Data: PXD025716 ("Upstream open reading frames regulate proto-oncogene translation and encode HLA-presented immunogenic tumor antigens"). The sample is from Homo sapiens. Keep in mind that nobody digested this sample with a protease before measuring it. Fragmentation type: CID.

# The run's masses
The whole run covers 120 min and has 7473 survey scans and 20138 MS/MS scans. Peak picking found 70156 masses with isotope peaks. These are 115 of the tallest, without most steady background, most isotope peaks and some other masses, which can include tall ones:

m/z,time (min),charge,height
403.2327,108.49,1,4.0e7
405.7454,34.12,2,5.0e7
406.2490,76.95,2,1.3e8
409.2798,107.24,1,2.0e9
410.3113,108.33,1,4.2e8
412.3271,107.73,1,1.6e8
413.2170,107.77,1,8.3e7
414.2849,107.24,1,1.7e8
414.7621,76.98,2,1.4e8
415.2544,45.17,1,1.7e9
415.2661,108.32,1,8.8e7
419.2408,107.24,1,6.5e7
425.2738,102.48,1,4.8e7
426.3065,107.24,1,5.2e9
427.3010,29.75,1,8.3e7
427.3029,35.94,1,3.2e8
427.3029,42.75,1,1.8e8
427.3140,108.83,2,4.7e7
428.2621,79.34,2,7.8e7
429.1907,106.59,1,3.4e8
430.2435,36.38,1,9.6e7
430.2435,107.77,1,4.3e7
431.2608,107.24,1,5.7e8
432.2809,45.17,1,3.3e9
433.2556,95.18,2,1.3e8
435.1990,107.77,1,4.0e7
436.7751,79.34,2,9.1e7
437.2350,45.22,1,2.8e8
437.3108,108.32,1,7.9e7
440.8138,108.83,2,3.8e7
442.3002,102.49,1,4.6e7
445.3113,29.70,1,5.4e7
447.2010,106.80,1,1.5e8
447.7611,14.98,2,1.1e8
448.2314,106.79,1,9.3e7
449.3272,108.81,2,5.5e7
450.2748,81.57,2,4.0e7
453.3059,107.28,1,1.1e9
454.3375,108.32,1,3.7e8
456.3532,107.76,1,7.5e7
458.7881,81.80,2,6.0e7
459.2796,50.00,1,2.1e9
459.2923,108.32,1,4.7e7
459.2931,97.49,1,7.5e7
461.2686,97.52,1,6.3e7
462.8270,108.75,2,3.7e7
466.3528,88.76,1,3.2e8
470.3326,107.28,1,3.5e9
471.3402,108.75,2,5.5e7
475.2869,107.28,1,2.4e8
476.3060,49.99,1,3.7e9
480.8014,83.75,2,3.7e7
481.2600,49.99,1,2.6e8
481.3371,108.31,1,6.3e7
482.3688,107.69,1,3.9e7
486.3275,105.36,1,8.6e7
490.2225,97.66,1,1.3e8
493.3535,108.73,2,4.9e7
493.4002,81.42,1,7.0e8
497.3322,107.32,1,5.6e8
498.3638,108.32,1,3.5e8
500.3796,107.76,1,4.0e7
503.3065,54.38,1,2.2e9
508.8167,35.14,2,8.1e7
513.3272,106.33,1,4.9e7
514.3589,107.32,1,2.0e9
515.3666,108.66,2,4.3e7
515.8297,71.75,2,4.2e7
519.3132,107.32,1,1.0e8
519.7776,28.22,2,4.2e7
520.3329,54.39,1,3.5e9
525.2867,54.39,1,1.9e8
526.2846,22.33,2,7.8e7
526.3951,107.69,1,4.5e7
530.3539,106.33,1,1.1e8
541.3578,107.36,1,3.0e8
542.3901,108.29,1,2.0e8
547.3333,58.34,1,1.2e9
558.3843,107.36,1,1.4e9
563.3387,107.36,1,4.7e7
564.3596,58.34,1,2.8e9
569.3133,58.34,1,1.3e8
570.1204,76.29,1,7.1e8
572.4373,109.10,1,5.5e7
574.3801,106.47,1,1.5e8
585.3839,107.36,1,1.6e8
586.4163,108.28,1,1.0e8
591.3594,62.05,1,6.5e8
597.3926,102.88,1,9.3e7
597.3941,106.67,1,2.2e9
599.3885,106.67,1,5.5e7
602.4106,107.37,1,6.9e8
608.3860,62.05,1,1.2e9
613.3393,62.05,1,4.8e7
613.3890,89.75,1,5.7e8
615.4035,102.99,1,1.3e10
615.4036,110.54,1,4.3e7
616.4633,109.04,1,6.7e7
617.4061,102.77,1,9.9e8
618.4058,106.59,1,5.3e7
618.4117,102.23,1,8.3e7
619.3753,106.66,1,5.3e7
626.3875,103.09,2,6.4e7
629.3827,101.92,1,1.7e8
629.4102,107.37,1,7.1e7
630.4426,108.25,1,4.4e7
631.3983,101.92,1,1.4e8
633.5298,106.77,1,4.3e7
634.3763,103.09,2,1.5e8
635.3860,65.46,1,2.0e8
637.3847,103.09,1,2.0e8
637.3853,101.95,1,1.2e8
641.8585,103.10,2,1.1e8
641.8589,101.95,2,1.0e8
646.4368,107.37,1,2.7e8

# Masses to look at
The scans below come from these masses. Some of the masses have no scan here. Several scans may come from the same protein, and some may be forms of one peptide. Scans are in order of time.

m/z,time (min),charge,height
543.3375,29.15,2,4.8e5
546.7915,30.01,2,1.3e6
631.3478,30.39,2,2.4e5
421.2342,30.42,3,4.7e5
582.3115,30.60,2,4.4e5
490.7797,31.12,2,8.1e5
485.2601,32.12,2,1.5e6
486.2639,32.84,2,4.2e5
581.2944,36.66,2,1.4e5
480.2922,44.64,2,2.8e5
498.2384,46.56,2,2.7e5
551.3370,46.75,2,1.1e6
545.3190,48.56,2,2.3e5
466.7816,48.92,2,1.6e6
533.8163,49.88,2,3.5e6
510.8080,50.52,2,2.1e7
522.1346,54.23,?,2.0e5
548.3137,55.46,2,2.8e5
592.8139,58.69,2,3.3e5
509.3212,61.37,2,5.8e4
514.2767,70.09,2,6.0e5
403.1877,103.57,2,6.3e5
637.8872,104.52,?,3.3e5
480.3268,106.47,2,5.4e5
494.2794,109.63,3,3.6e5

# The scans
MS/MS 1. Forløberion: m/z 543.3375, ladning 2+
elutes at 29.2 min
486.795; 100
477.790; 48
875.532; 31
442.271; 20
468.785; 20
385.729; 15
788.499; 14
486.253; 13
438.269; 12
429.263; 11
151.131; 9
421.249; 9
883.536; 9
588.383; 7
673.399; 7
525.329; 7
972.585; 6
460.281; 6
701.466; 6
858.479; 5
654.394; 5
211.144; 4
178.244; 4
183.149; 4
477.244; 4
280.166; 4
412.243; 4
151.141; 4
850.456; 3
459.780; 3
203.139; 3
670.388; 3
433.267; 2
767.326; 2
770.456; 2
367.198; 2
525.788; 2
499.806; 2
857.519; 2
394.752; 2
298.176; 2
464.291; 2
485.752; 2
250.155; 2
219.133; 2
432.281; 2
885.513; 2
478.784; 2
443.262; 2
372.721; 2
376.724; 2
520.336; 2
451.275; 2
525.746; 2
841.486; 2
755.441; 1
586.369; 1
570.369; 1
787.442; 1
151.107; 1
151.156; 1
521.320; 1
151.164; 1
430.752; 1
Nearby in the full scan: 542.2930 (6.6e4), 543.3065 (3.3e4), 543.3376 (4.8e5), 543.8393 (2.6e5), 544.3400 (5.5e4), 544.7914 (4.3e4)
Best candidate: LPSSIRTKAL
Chance of being right: 0.99
Next best: none close
Source protein: Polymerase delta-interacting protein 3 (POLDIP3, Q9BY77)
Peaks accounted for: 183.149 a2, 203.139 y2, 211.144 b2, 280.166 b3-H2O, 298.176 b3, 367.198 b4-H2O, 394.752 y7(2+), 429.263 y8-H2O(2+), 432.281 y4, 433.267 b8-H2O(2+), 438.269 y8(2+), 442.271 b8(2+), 468.785 b9-H2O(2+), 477.790 b9(2+), 486.795 y9(2+), 570.369 y5-H2O, 588.383 y5, 654.394 b6, 701.466 y6, 755.441 b7, 788.499 y7, 857.519 y8-H2O, 875.532 y8, 883.536 b8, 972.585 y9

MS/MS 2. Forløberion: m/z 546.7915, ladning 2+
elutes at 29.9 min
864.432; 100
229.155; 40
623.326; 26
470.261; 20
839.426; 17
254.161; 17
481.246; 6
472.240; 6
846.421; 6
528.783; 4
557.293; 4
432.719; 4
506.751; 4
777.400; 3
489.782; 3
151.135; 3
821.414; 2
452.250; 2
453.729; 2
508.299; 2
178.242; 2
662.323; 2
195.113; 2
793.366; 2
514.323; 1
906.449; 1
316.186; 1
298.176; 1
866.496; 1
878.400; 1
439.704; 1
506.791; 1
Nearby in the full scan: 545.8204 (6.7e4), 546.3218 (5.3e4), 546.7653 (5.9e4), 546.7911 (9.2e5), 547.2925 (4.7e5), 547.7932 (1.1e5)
Best candidate: RPGPQSPGSPL
Chance of being right: 0.99
Next best: none close
Source protein: Putative neutrophil cytosol factor 1B (NCF1B, A6NI72) (or a close relative)
Peaks accounted for: 229.155 y2, 254.161 b2, 298.176 y3-H2O, 316.186 y3, 432.719 b9(2+), 452.250 y5-H2O, 470.261 y5, 472.240 b10-H2O(2+), 481.246 b10(2+), 557.293 y6, 623.326 b6, 777.400 b8, 821.414 y9-H2O, 839.426 y9, 846.421 b9-H2O, 864.432 b9

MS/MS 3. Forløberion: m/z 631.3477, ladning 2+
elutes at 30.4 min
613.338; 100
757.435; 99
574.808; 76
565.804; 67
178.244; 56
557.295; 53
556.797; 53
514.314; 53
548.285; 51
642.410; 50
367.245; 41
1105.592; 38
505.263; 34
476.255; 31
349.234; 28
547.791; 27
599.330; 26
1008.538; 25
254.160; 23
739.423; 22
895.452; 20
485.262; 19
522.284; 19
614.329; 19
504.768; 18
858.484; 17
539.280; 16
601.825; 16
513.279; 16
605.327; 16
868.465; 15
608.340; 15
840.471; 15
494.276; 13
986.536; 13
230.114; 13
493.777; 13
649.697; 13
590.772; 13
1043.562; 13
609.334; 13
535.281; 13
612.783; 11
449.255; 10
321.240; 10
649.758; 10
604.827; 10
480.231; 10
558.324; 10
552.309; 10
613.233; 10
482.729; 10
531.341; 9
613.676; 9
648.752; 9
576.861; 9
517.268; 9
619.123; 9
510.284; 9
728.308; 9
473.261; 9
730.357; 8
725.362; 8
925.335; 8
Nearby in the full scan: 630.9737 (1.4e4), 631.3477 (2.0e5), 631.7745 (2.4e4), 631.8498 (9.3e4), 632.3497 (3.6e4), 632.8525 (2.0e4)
Best candidate: RPIFKDTQGSL
Chance of being right: 0.99
Next best: none close
Source protein: Dedicator of cytokinesis protein 11 (DOCK11, Q5JSL3)
Peaks accounted for: 230.114 internal TQ, 254.160 b2, 349.234 b3-H2O, 367.245 b3, 485.262 b8-NH3(2+), 493.777 b8(2+), 494.276 b8(2+) iso1, 504.768 y9(2+), 505.263 y5, 513.279 b9-H2O(2+), 514.314 b4, 522.284 b9(2+), 556.797 b10-H2O(2+), 557.295 b10-NH3(2+), 565.804 b10(2+), 642.410 b5, 739.423 b6-H2O, 757.435 b6, 840.471 b7-H2O, 858.484 b7, 895.452 y8, 986.536 b8, 1008.538 y9, 1043.562 b9, 1105.592 y10

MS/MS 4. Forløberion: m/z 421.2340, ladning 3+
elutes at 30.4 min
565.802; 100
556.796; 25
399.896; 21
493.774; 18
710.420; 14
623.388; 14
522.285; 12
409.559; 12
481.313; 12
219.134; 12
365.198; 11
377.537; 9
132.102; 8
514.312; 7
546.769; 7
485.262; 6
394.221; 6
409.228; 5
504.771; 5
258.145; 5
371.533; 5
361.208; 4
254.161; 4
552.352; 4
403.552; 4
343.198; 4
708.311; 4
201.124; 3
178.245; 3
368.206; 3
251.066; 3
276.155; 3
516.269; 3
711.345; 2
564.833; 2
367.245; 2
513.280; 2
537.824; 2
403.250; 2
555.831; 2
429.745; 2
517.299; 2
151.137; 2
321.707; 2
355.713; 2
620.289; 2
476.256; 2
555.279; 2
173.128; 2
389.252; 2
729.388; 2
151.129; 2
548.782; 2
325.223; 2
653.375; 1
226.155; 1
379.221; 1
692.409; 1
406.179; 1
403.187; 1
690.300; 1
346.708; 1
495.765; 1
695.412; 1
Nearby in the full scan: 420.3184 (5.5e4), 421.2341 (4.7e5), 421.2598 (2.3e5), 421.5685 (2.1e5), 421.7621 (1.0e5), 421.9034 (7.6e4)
The same neutral mass as scan 3, at another charge and at about the same time. The peaks in common include that scan's b2, b3, b4, b8(2+), b9(2+), b10(2+) and y9(2+).
Best candidate: RPIFKDTQGSL
Chance of being right: 0.99
Next best: none close
Source protein: Dedicator of cytokinesis protein 11 (DOCK11, Q5JSL3)
Peaks accounted for: 132.102 y1, 201.124 y2-H2O, 219.134 y2, 254.161 b2, 258.145 y3-H2O, 276.155 y3, 321.707 b5(2+), 367.245 b3, 379.221 b6(2+), 389.252 internal IFK, 429.745 b7(2+), 485.262 b8-NH3(2+), 493.774 b8(2+), 495.765 y9-H2O(2+), 504.771 y9(2+), 513.280 b9-H2O(2+), 514.312 b4, 522.285 b9(2+), 556.796 b10-H2O(2+), 565.802 b10(2+), 620.289 y6

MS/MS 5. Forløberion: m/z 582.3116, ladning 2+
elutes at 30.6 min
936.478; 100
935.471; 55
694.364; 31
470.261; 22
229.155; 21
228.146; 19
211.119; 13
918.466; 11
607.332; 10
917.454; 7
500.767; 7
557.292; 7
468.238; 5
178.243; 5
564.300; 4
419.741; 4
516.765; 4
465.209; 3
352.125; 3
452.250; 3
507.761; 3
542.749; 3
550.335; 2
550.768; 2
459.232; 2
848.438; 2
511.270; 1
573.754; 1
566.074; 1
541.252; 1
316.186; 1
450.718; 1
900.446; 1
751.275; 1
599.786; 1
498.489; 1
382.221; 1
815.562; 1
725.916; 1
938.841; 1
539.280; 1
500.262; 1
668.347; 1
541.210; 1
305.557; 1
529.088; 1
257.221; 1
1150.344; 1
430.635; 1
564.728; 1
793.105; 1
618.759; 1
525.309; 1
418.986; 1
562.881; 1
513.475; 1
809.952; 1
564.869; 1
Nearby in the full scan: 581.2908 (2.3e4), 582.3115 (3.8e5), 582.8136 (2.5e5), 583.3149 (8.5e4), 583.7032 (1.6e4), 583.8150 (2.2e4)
Relative to scan 2, the neutral mass is about 71.04 Da heavier. Recurring here: scan 2's y2, y3, y5 and y6. Moved by the same mass, divided by the ion's charge: that scan's b6 to 694.364 (b7 here), b8 to 848.438 (b9 here), b9 to 935.471 (b10 here), b9(2+) to 468.238 (b10(2+) here), b10(2+) to 516.765 (b11(2+) here).
Best candidate: ARPGPQSPGSPL
Chance of being right: 0.99
Next best: none close
Source protein: Putative neutrophil cytosol factor 1B (NCF1B, A6NI72) (or a close relative)
Peaks accounted for: 211.119 b2-NH3, 228.146 b2, 229.155 y2, 316.186 y3, 382.221 b4, 452.250 y5-H2O, 459.232 b10-H2O(2+), 468.238 b10(2+), 470.261 y5, 507.761 b11-H2O(2+), 516.765 b11(2+), 539.280 y6-H2O, 557.292 y6, 607.332 b6, 694.364 b7, 848.438 b9, 917.454 b10-H2O, 918.466 y10-H2O, 935.471 b10, 936.478 y10

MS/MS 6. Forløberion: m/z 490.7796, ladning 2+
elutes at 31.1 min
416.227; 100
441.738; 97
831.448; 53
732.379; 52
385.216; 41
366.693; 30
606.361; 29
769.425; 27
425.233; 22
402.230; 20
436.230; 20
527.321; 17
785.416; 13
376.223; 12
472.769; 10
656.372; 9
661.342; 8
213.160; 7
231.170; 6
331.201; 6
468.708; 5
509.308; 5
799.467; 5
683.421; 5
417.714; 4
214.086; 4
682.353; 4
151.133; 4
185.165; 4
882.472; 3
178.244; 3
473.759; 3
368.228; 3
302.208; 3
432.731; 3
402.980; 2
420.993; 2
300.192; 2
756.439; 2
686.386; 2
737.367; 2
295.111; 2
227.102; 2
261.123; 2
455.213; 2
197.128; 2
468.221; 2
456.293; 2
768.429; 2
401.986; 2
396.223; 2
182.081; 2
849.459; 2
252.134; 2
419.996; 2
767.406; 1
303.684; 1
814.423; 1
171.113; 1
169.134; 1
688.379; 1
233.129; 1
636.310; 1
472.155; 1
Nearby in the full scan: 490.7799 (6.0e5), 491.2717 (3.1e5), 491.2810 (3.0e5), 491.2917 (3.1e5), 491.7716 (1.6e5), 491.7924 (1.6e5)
Best candidate: EPARPQAVL
Chance of being right: 0.99
Next best: none close
Source protein: Transcription factor IIIB 90 kDa subunit (BRF1, Q92994)
Peaks accounted for: 171.113 internal AV, 213.160 y2-H2O, 227.102 b2, 231.170 y2, 302.208 y3, 366.693 b7-H2O(2+), 396.223 internal PQAV, 416.227 b8-H2O(2+), 425.233 b8(2+), 436.230 b4-H2O, 527.321 y5, 661.342 b6-H2O, 683.421 y6, 732.379 b7-H2O, 831.448 b8-H2O, 849.459 b8
Looks chimeric with: VPEEARPAL/2 at m/z 491.27, with 197.128 b2, 300.192 y3, 455.213 b4, 456.293 y4, 656.372 y6, 682.353 b6, 785.416 y7, 882.472 y8

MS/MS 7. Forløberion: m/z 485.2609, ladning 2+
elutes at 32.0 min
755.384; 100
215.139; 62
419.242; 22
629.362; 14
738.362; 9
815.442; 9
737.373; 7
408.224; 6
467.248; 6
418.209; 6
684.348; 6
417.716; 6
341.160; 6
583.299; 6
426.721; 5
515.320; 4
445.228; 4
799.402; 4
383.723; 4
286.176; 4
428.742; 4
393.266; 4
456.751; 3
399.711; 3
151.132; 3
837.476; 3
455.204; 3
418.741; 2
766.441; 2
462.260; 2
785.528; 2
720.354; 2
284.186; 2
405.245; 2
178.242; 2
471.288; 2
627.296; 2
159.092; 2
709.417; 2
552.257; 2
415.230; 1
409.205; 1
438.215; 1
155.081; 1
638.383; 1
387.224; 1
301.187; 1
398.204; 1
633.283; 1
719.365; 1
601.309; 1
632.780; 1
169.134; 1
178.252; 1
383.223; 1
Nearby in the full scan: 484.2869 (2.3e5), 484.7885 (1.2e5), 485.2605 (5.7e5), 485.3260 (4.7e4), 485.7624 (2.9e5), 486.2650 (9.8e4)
Best candidate: GPWNKTAPV
Chance of being right: 0.99
Next best: none close
Source protein: Protein CDV3 homolog (CDV3, Q9UKY7)
Peaks accounted for: 155.081 b2, 159.092 imm(W), 215.139 y2, 286.176 y3, 301.187 internal KTA, 341.160 b3, 387.224 y4, 399.711 y7-NH3(2+), 408.224 y7(2+), 415.230 internal NKTA, 417.716 b8-H2O(2+), 418.209 b8-NH3(2+), 426.721 b8(2+), 455.204 b4, 456.751 y8(2+), 515.320 y5, 583.299 b5, 629.362 y6, 684.348 b6, 737.373 b7-H2O, 738.362 b7-NH3, 755.384 b7, 815.442 y7

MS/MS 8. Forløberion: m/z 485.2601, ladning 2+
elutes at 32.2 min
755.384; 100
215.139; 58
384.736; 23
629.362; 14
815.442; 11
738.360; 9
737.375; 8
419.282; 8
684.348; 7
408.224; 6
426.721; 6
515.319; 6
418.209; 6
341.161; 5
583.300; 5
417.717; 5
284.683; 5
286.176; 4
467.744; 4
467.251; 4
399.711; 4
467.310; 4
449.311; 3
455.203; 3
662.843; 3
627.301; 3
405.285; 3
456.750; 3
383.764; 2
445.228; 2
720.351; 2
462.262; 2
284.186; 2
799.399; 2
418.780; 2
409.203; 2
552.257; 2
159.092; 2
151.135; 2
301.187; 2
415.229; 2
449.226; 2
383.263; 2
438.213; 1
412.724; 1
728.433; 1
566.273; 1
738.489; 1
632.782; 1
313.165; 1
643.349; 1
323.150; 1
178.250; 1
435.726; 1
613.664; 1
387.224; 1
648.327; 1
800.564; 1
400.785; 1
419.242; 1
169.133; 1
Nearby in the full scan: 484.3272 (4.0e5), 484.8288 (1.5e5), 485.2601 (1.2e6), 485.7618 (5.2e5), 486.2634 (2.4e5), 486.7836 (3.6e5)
The same precursor as scan 7 and at about the same time. Recurring here: scan 7's y2, y3, y4, y5, y6, y7, y7(2+) and y8(2+).
Best candidate: GPWNKTAPV
Chance of being right: 0.99
Next best: none close
Source protein: Protein CDV3 homolog (CDV3, Q9UKY7)
Peaks accounted for: 159.092 imm(W), 215.139 y2, 286.176 y3, 301.187 internal KTA, 313.165 a3, 323.150 b3-H2O, 341.161 b3, 387.224 y4, 399.711 y7-NH3(2+), 408.224 y7(2+), 415.229 internal NKTA, 417.717 b8-H2O(2+), 418.209 b8-NH3(2+), 426.721 b8(2+), 455.203 b4, 456.750 y8(2+), 515.319 y5, 566.273 b5-NH3, 583.300 b5, 629.362 y6, 684.348 b6, 737.375 b7-H2O, 738.360 b7-NH3, 755.384 b7, 815.442 y7

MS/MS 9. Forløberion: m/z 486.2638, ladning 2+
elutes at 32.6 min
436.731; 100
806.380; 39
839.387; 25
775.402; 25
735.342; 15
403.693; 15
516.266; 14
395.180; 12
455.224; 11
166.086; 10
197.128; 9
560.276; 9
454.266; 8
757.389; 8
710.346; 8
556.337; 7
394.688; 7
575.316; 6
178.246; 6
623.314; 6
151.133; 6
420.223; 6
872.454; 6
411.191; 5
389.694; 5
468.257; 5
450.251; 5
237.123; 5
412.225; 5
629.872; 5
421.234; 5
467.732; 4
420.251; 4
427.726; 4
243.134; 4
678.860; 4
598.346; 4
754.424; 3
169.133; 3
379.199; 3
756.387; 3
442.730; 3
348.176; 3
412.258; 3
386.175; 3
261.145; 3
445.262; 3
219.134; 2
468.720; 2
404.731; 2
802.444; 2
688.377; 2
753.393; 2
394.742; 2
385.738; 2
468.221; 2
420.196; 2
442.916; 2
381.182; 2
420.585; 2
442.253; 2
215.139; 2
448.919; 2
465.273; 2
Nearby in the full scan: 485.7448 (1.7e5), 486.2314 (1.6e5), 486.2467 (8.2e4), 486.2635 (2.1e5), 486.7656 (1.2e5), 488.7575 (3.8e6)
Best candidate: VPSKPPM(ox)SL
Chance of being right: 0.99
Next best: none close
Source protein: Ankyrin repeat domain-containing protein 40 (ANKRD40, Q6AI12)
Peaks accounted for: 169.133 a2, 197.128 b2, 219.134 y2, 379.199 y7-H2O(2+), 404.731 y8-CH4SO(2+), 412.258 b4, 427.726 y8-H2O(2+), 436.731 y8(2+), 454.266 p-CH4SO(2+), 560.276 y5, 688.377 y6, 753.393 b7, 757.389 y7-H2O, 775.402 y7, 872.454 y8

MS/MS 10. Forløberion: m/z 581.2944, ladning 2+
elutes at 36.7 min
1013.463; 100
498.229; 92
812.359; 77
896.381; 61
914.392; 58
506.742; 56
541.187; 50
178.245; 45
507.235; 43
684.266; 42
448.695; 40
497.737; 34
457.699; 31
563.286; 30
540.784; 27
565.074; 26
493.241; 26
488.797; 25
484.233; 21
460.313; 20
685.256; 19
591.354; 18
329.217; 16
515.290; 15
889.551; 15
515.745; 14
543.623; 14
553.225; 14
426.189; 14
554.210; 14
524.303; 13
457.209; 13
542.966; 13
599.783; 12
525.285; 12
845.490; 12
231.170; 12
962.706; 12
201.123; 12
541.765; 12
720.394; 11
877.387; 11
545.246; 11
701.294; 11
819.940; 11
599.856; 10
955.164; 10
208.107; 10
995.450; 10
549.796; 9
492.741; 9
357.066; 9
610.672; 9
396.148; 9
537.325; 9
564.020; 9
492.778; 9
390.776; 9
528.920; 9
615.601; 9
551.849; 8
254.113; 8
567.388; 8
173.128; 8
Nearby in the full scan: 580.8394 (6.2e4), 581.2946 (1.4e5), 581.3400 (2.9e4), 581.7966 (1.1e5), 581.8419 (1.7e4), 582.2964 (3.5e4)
Best candidate: QPSEEMKTVL
Chance of being right: 0.99
Next best: none close
Source protein: TBC1 domain family member 5 (TBC1D5, Q92609)
Peaks accounted for: 208.107 b2-H2O, 231.170 y2, 329.217 internal KTV, 457.209 b8-H2O(2+), 457.699 b8-NH3(2+), 460.313 y4, 506.742 b9-H2O(2+), 507.235 b9-NH3(2+), 515.745 b9(2+), 553.225 b5-H2O, 554.210 b5-NH3, 591.354 y5, 684.266 b6-H2O, 720.394 y6, 812.359 b7-H2O, 914.392 b8-NH3, 1013.463 b9-NH3

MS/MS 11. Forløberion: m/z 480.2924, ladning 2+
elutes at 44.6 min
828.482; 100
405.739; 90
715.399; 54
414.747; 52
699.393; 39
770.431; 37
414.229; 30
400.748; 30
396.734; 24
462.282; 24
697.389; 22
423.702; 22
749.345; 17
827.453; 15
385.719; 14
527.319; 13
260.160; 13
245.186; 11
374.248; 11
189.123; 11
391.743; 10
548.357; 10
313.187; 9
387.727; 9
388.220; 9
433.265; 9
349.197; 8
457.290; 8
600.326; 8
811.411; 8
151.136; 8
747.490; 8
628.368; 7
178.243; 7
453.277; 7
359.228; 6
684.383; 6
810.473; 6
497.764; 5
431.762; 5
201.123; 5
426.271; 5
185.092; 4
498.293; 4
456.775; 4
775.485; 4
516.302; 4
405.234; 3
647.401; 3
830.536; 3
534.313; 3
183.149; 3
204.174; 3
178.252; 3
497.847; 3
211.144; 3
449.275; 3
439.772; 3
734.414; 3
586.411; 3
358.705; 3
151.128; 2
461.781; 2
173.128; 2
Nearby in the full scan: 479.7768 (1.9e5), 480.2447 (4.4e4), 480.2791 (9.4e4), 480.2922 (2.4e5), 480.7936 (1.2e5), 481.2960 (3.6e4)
Best candidate: SPKITTSLL
Chance of being right: 0.99
Next best: none close
Source protein: Sorting nexin-1 (SNX1, Q13596)
Peaks accounted for: 173.128 internal SL-CO, 185.092 b2, 201.123 internal SL, 245.186 y2, 313.187 b3, 349.197 b7-H2O(2+), 405.739 b8-H2O(2+), 414.747 b8(2+), 426.271 b4, 433.265 y4, 516.302 y5-H2O, 527.319 b5, 534.313 y5, 628.368 b6, 647.401 y6, 697.389 b7-H2O, 715.399 b7, 810.473 b8-H2O, 828.482 b8
Looks chimeric with: RPAAGFVAGL/2 at m/z 479.78, with 189.123 y2, 260.160 y3, 359.228 y4, 600.326 b6, 699.393 b7, 770.431 b8, 827.453 b9

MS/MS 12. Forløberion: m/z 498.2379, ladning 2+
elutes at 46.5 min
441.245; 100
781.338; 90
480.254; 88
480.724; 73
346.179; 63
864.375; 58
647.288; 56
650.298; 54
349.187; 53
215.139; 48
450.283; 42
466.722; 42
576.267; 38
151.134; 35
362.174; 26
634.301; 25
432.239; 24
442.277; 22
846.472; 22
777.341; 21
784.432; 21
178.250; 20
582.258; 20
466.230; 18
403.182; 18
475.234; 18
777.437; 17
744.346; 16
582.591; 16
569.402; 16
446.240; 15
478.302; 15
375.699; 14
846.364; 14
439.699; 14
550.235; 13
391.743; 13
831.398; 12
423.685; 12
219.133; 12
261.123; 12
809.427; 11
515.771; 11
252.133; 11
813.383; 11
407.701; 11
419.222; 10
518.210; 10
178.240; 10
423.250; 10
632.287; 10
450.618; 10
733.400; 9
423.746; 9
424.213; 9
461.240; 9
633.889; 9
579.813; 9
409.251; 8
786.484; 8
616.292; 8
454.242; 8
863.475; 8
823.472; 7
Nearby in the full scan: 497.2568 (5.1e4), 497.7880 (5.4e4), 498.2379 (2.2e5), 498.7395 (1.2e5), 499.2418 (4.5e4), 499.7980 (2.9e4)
Best candidate: GPPPPGMM(ox)PV
Chance of being right: 0.55
Next best: GPPPPGM(ox)MPV 0.40
Too few site-determining ions to place the modification firmly.
Source protein: U1 small nuclear ribonucleoprotein C (SNRPC, P09234)
Peaks accounted for (top candidate): 215.139 y2, 252.133 b3, 349.187 b4, 362.174 y3, 446.240 b5, 550.235 y5, 616.292 b7-H2O, 634.301 b7, 647.288 y6, 744.346 y7, 781.338 b8

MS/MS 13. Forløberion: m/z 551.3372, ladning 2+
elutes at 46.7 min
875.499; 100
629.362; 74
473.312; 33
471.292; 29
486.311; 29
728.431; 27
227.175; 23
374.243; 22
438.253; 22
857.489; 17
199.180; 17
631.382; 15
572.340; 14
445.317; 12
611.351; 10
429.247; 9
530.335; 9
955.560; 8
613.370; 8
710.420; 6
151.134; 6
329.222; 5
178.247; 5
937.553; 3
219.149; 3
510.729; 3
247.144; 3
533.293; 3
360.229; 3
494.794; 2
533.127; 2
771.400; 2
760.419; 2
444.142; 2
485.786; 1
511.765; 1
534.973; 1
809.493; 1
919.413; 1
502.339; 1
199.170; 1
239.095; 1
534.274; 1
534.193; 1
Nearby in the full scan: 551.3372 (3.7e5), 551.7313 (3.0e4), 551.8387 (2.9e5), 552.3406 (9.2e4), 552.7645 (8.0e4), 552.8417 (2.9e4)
Best candidate: IIFVGTPVQK
Chance of being right: 0.99
Next best: none close
Source protein: Proliferation marker protein Ki-67 (MKI67, P46013)
Peaks accounted for: 199.180 a2, 219.149 internal FV-CO, 227.175 b2, 247.144 internal FV, 360.229 internal IFV, 374.243 b3, 429.247 y8-H2O(2+), 438.253 y8(2+), 445.317 a4, 471.292 y4, 473.312 b4, 485.786 y9-H2O(2+), 494.794 y9(2+), 502.339 a5, 530.335 b5, 572.340 y5, 611.351 y6-H2O, 613.370 b6-H2O, 629.362 y6, 631.382 b6, 710.420 b7-H2O, 728.431 b7, 809.493 b8-H2O, 857.489 y8-H2O, 875.499 y8, 937.553 b9-H2O, 955.560 b9

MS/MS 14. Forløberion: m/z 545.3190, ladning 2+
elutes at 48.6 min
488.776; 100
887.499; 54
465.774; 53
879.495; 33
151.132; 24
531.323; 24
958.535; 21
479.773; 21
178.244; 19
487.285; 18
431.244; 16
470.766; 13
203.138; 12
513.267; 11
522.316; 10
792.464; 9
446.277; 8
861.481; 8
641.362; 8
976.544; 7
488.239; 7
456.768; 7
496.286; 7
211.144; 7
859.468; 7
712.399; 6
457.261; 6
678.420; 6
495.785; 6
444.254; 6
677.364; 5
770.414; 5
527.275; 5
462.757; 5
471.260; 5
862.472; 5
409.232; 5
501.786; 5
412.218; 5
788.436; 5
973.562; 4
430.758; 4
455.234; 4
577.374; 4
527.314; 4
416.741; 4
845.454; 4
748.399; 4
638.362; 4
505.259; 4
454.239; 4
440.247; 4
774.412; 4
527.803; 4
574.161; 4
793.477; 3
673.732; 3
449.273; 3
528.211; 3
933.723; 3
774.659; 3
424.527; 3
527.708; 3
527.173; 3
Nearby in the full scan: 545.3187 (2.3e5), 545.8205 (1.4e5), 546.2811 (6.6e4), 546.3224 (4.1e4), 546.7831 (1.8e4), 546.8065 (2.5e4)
Best candidate: LPSNTKFVAL
Chance of being right: 0.99
Next best: none close
Source protein: DNA fragmentation factor subunit alpha (DFFA, O00273)
Peaks accounted for: 203.138 y2, 211.144 b2, 412.218 b4, 431.244 y8-H2O(2+), 440.247 y8(2+), 444.254 b8(2+), 446.277 internal KFVA, 449.273 y4, 470.766 b9-H2O(2+), 471.260 b9-NH3(2+), 479.773 b9(2+), 488.776 y9(2+), 513.267 b5, 577.374 y5, 641.362 b6, 678.420 y6, 770.414 b7-H2O, 788.436 b7, 792.464 y7, 861.481 y8-H2O, 862.472 y8-NH3, 879.495 y8, 887.499 b8, 958.535 b9, 976.544 y9

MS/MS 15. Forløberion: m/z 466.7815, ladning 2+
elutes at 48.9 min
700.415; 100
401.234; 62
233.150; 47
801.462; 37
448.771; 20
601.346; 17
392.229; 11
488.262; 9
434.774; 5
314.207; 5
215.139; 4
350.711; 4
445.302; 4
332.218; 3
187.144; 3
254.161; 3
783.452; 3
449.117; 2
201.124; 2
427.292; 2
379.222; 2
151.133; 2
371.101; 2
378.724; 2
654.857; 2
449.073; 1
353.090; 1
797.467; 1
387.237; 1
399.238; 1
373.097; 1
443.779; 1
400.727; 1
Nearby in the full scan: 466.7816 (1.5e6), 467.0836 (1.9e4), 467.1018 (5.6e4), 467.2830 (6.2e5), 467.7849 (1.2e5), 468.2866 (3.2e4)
Best candidate: RPAYLVTL
Chance of being right: 0.99
Next best: none close
Source protein: COMM domain-containing protein 3 (COMMD3, Q9UBI1)
Peaks accounted for: 201.124 internal VT, 215.139 y2-H2O, 233.150 y2, 254.161 b2, 314.207 y3-H2O, 332.218 y3, 350.711 b6(2+), 392.229 b7-H2O(2+), 401.234 b7(2+), 427.292 y4-H2O, 445.302 y4, 488.262 b4, 601.346 b5, 700.415 b6, 783.452 b7-H2O, 801.462 b7

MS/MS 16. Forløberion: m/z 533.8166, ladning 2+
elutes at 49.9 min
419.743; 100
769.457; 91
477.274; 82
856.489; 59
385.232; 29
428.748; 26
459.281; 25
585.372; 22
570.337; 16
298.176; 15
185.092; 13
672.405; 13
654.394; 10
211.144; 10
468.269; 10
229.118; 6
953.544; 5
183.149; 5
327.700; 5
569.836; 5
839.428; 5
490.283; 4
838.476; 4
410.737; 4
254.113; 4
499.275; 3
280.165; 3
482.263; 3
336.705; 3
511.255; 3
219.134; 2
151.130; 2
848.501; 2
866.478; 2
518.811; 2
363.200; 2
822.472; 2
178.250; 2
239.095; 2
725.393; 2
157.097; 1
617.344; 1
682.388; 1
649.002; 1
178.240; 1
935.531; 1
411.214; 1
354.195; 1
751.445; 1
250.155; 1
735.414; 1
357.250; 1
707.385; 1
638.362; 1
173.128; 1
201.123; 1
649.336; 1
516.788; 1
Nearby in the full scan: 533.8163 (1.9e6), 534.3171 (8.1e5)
Best candidate: LPSPSPRISL
Chance of being right: 0.99
Next best: none close
Source protein: SH3KBP1-binding protein 1 (SHKBP1, Q8TBC3)
Peaks accounted for: 157.097 internal PS-CO, 183.149 a2, 185.092 internal PS, 201.123 y2-H2O, 211.144 b2, 219.134 y2, 280.165 b3-H2O, 298.176 b3, 327.700 y6-H2O(2+), 336.705 y6(2+), 385.232 y7(2+), 419.743 y8-H2O(2+), 428.748 y8(2+), 468.269 b9(2+), 477.274 y9(2+), 482.263 b5, 585.372 y5, 638.362 internal PSPRIS, 654.394 y6-H2O, 672.405 y6, 735.414 b7, 751.445 y7-H2O, 769.457 y7, 838.476 y8-H2O, 848.501 b8, 856.489 y8, 935.531 b9, 953.544 y9

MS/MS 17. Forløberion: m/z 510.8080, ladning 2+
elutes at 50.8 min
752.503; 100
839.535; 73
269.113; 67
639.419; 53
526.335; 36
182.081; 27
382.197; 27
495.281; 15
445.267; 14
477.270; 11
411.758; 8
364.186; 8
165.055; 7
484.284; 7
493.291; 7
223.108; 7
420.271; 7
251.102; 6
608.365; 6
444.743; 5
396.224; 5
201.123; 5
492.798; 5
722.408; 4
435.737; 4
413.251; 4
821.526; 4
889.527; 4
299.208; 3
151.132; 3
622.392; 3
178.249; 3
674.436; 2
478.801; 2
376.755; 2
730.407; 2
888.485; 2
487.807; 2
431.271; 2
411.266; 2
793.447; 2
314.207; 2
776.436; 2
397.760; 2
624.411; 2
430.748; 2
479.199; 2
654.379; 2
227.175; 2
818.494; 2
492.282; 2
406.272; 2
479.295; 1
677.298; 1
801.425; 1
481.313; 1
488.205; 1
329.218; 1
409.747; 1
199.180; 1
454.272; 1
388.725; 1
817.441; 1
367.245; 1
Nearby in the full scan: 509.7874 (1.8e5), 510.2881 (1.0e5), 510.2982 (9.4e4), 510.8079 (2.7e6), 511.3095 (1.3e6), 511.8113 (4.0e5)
Best candidate: KVANIILSY
Chance of being right: 0.99
Next best: none close
Source protein: Spatacsin (SPG11, Q96JI7)
Peaks accounted for: 182.081 y1, 199.180 internal II-CO, 201.123 internal LS, 227.175 internal II, 251.102 y2-H2O, 269.113 y2, 299.208 b3, 314.207 internal ILS, 364.186 y3-H2O, 376.755 b7(2+), 382.197 y3, 396.224 b4-NH3, 411.266 b8-H2O(2+), 411.758 b8-NH3(2+), 413.251 b4, 420.271 b8(2+), 477.270 y4-H2O, 495.281 y4, 526.335 b5, 608.365 y5, 622.392 b6-NH3, 639.419 b6, 722.408 y6, 752.503 b7, 793.447 y7, 821.526 b8-H2O, 839.535 b8

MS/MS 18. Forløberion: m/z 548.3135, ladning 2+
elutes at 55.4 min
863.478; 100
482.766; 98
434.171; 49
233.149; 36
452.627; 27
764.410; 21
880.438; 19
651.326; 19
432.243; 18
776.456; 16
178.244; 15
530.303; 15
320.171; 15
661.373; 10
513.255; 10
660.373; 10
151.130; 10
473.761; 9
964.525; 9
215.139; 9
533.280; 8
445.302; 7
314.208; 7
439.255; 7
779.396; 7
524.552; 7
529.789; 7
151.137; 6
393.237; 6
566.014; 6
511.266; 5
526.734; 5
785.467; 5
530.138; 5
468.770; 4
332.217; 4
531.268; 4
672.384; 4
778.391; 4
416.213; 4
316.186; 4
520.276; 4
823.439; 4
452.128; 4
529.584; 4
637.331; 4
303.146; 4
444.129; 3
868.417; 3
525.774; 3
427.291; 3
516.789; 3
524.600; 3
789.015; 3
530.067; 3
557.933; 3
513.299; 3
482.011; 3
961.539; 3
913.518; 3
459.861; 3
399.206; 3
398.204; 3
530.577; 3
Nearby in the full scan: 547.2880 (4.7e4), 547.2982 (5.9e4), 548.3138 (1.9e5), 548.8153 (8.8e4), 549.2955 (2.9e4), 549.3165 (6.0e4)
Against scan 15, the neutral mass is about 163.06 Da heavier. Shared peaks include scan 15's y2, y3 and y4. Moved by the same mass, divided by the ion's charge: that scan's b4 to 651.326 (b5 here), b5 to 764.410 (b6 here), b6 to 863.478 (b7 here), b6(2+) to 432.243 (b7(2+) here), b7 to 964.525 (b8 here).
Best candidate: YRPAYLVTL
Chance of being right: 0.99
Next best: none close
Source protein: COMM domain-containing protein 3 (COMMD3, Q9UBI1)
Peaks accounted for: 215.139 y2-H2O, 233.149 y2, 303.146 b2-NH3, 314.208 y3-H2O, 320.171 b2, 332.217 y3, 427.291 y4-H2O, 432.243 b7(2+), 445.302 y4, 473.761 b8-H2O(2+), 482.766 b8(2+), 651.326 b5, 764.410 b6, 776.456 y7, 863.478 b7, 964.525 b8

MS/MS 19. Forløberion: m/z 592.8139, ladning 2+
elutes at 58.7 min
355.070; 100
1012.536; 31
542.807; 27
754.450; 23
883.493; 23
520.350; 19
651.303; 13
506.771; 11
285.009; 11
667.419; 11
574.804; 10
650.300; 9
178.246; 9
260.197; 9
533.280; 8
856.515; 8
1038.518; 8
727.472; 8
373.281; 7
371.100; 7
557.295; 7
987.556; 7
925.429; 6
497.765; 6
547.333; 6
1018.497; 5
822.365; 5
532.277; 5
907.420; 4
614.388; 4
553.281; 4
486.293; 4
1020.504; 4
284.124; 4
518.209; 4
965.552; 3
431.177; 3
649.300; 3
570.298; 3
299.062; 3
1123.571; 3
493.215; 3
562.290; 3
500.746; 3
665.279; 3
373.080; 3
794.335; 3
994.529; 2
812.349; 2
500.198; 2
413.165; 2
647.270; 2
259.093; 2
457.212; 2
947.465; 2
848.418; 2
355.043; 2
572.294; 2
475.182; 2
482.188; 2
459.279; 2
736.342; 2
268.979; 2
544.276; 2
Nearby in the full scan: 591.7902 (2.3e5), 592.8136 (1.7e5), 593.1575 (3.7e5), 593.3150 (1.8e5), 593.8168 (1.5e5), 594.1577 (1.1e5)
Best candidate: ATEESFFILK
Chance of being right: 0.99
Next best: none close
Source protein: Coatomer subunit beta' (COPB2, P35606)
Peaks accounted for: 260.197 y2, 284.124 b3-H2O, 373.281 y3, 413.165 b4-H2O, 431.177 b4, 497.765 y8-H2O(2+), 500.198 b5-H2O, 506.771 y8(2+), 518.209 b5, 520.350 y4, 557.295 y9(2+), 647.270 b6-H2O, 665.279 b6, 667.419 y5, 754.450 y6, 794.335 b7-H2O, 812.349 b7, 883.493 y7, 907.420 b8-H2O, 925.429 b8, 994.529 y8-H2O, 1012.536 y8, 1020.504 b9-H2O, 1038.518 b9

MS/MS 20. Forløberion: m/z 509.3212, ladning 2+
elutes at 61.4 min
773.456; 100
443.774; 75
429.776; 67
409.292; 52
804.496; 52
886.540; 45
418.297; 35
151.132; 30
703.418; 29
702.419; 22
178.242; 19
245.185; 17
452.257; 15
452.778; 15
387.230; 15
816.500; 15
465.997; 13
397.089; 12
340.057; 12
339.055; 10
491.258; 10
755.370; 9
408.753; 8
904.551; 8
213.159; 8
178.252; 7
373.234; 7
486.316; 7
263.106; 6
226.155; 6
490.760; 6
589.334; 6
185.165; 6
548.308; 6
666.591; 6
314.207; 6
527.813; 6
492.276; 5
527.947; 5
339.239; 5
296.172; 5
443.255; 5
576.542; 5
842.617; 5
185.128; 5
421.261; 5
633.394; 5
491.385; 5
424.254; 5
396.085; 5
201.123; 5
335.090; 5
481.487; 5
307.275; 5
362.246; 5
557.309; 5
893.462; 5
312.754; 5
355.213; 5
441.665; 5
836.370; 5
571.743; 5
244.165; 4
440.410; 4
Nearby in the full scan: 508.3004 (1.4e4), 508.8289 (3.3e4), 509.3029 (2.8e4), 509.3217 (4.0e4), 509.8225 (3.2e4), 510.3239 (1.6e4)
Best candidate: LPKSYIALL
Chance of being right: 0.99
Next best: none close
Source protein: TPR and ankyrin repeat-containing protein 1 (TRANK1, O15050)
Peaks accounted for: 245.185 y2, 339.239 b3, 387.230 b7(2+), 443.774 b8(2+), 452.778 y8(2+), 589.334 b5, 702.419 b6, 773.456 b7, 886.540 b8, 904.551 y8

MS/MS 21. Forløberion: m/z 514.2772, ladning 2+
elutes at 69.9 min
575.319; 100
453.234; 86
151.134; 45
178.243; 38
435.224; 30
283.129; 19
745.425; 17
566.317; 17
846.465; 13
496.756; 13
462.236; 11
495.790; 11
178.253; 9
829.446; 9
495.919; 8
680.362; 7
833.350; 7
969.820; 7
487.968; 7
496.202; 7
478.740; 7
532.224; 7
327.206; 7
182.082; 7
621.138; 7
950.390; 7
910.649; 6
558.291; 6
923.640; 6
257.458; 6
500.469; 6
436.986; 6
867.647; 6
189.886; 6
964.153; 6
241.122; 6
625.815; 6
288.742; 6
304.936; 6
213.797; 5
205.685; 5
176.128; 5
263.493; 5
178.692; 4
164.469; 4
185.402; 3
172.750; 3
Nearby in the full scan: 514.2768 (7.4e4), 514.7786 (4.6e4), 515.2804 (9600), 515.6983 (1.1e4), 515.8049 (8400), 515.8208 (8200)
Best candidate: ALYNIGLTY
Chance of being right: 0.99
Next best: none close
Source protein: Intraflagellar transport protein 88 homolog (IFT88, Q13099)
Peaks accounted for: 182.082 y1, 283.129 y2, 435.224 y4-H2O, 453.234 y4, 462.236 b4, 558.291 b5-NH3, 566.317 y5, 575.319 b5, 680.362 y6, 745.425 b7, 829.446 b8-NH3, 846.465 b8

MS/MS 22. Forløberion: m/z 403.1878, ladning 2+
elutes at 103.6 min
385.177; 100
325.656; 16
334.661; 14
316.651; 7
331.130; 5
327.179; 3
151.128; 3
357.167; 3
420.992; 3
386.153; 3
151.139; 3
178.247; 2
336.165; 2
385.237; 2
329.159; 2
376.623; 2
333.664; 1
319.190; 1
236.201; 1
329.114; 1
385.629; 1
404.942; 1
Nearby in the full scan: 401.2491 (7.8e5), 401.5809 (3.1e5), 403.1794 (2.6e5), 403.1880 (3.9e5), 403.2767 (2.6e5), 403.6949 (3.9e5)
Best candidate: unassigned

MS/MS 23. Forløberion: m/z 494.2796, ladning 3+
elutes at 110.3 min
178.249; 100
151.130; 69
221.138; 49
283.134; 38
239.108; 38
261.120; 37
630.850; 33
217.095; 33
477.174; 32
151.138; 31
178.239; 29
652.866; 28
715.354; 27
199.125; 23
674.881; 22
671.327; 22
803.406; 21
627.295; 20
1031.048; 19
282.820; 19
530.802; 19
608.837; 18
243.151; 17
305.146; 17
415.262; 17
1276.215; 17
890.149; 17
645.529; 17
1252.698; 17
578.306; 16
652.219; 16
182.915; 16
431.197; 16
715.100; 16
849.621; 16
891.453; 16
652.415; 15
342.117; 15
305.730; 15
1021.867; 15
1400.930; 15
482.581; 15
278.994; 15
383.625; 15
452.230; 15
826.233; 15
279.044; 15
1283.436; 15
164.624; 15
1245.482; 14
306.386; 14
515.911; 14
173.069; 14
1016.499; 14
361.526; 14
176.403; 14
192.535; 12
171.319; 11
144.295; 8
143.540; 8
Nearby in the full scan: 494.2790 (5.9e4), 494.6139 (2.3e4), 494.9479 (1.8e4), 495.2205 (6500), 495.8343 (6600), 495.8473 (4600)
Best candidate: no reliable match

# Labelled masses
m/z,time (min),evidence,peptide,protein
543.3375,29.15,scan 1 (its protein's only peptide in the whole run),LPSSIRTKAL,POLDIP3 (rests on one peptide)
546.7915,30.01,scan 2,RPGPQSPGSPL,NCF1B (or a close relative)
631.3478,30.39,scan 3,RPIFKDTQGSL,DOCK11
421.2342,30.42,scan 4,RPIFKDTQGSL,DOCK11
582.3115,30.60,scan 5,ARPGPQSPGSPL,NCF1B (or a close relative)
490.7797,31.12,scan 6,EPARPQAVL,BRF1
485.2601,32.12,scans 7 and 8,GPWNKTAPV,CDV3
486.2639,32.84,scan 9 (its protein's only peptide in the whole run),VPSKPPM(ox)SL,ANKRD40 (rests on one peptide)
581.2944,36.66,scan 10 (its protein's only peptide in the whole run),QPSEEMKTVL,TBC1D5 (rests on one peptide)
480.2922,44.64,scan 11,SPKITTSLL,SNX1
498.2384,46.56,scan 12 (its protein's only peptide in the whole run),GPPPPGMM(ox)PV (site uncertain),SNRPC (rests on one peptide)
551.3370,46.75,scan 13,IIFVGTPVQK,MKI67
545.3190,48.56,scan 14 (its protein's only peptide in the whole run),LPSNTKFVAL,DFFA (rests on one peptide)
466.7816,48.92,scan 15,RPAYLVTL,COMMD3
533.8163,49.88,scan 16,LPSPSPRISL,SHKBP1
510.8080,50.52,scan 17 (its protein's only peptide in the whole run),KVANIILSY,SPG11 (rests on one peptide)
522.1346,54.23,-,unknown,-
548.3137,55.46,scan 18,YRPAYLVTL,COMMD3
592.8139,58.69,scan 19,ATEESFFILK,COPB2
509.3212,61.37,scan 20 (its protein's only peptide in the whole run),LPKSYIALL,TRANK1 (rests on one peptide)
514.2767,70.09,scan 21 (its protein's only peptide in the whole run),ALYNIGLTY,IFT88 (rests on one peptide)
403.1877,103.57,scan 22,unknown,-
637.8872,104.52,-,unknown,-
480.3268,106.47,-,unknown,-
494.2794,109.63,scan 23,unknown,-

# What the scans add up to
- Scans 2 and 5: 2 peptides of Putative neutrophil cytosol factor 1B (NCF1B, A6NI72). These scans cover residues 340-351 of its 391 residues. Each could also come from a close relative.
- Scans 15 and 18: 2 peptides of COMM domain-containing protein 3 (COMMD3, Q9UBI1). These scans cover residues 145-153 of its 195 residues.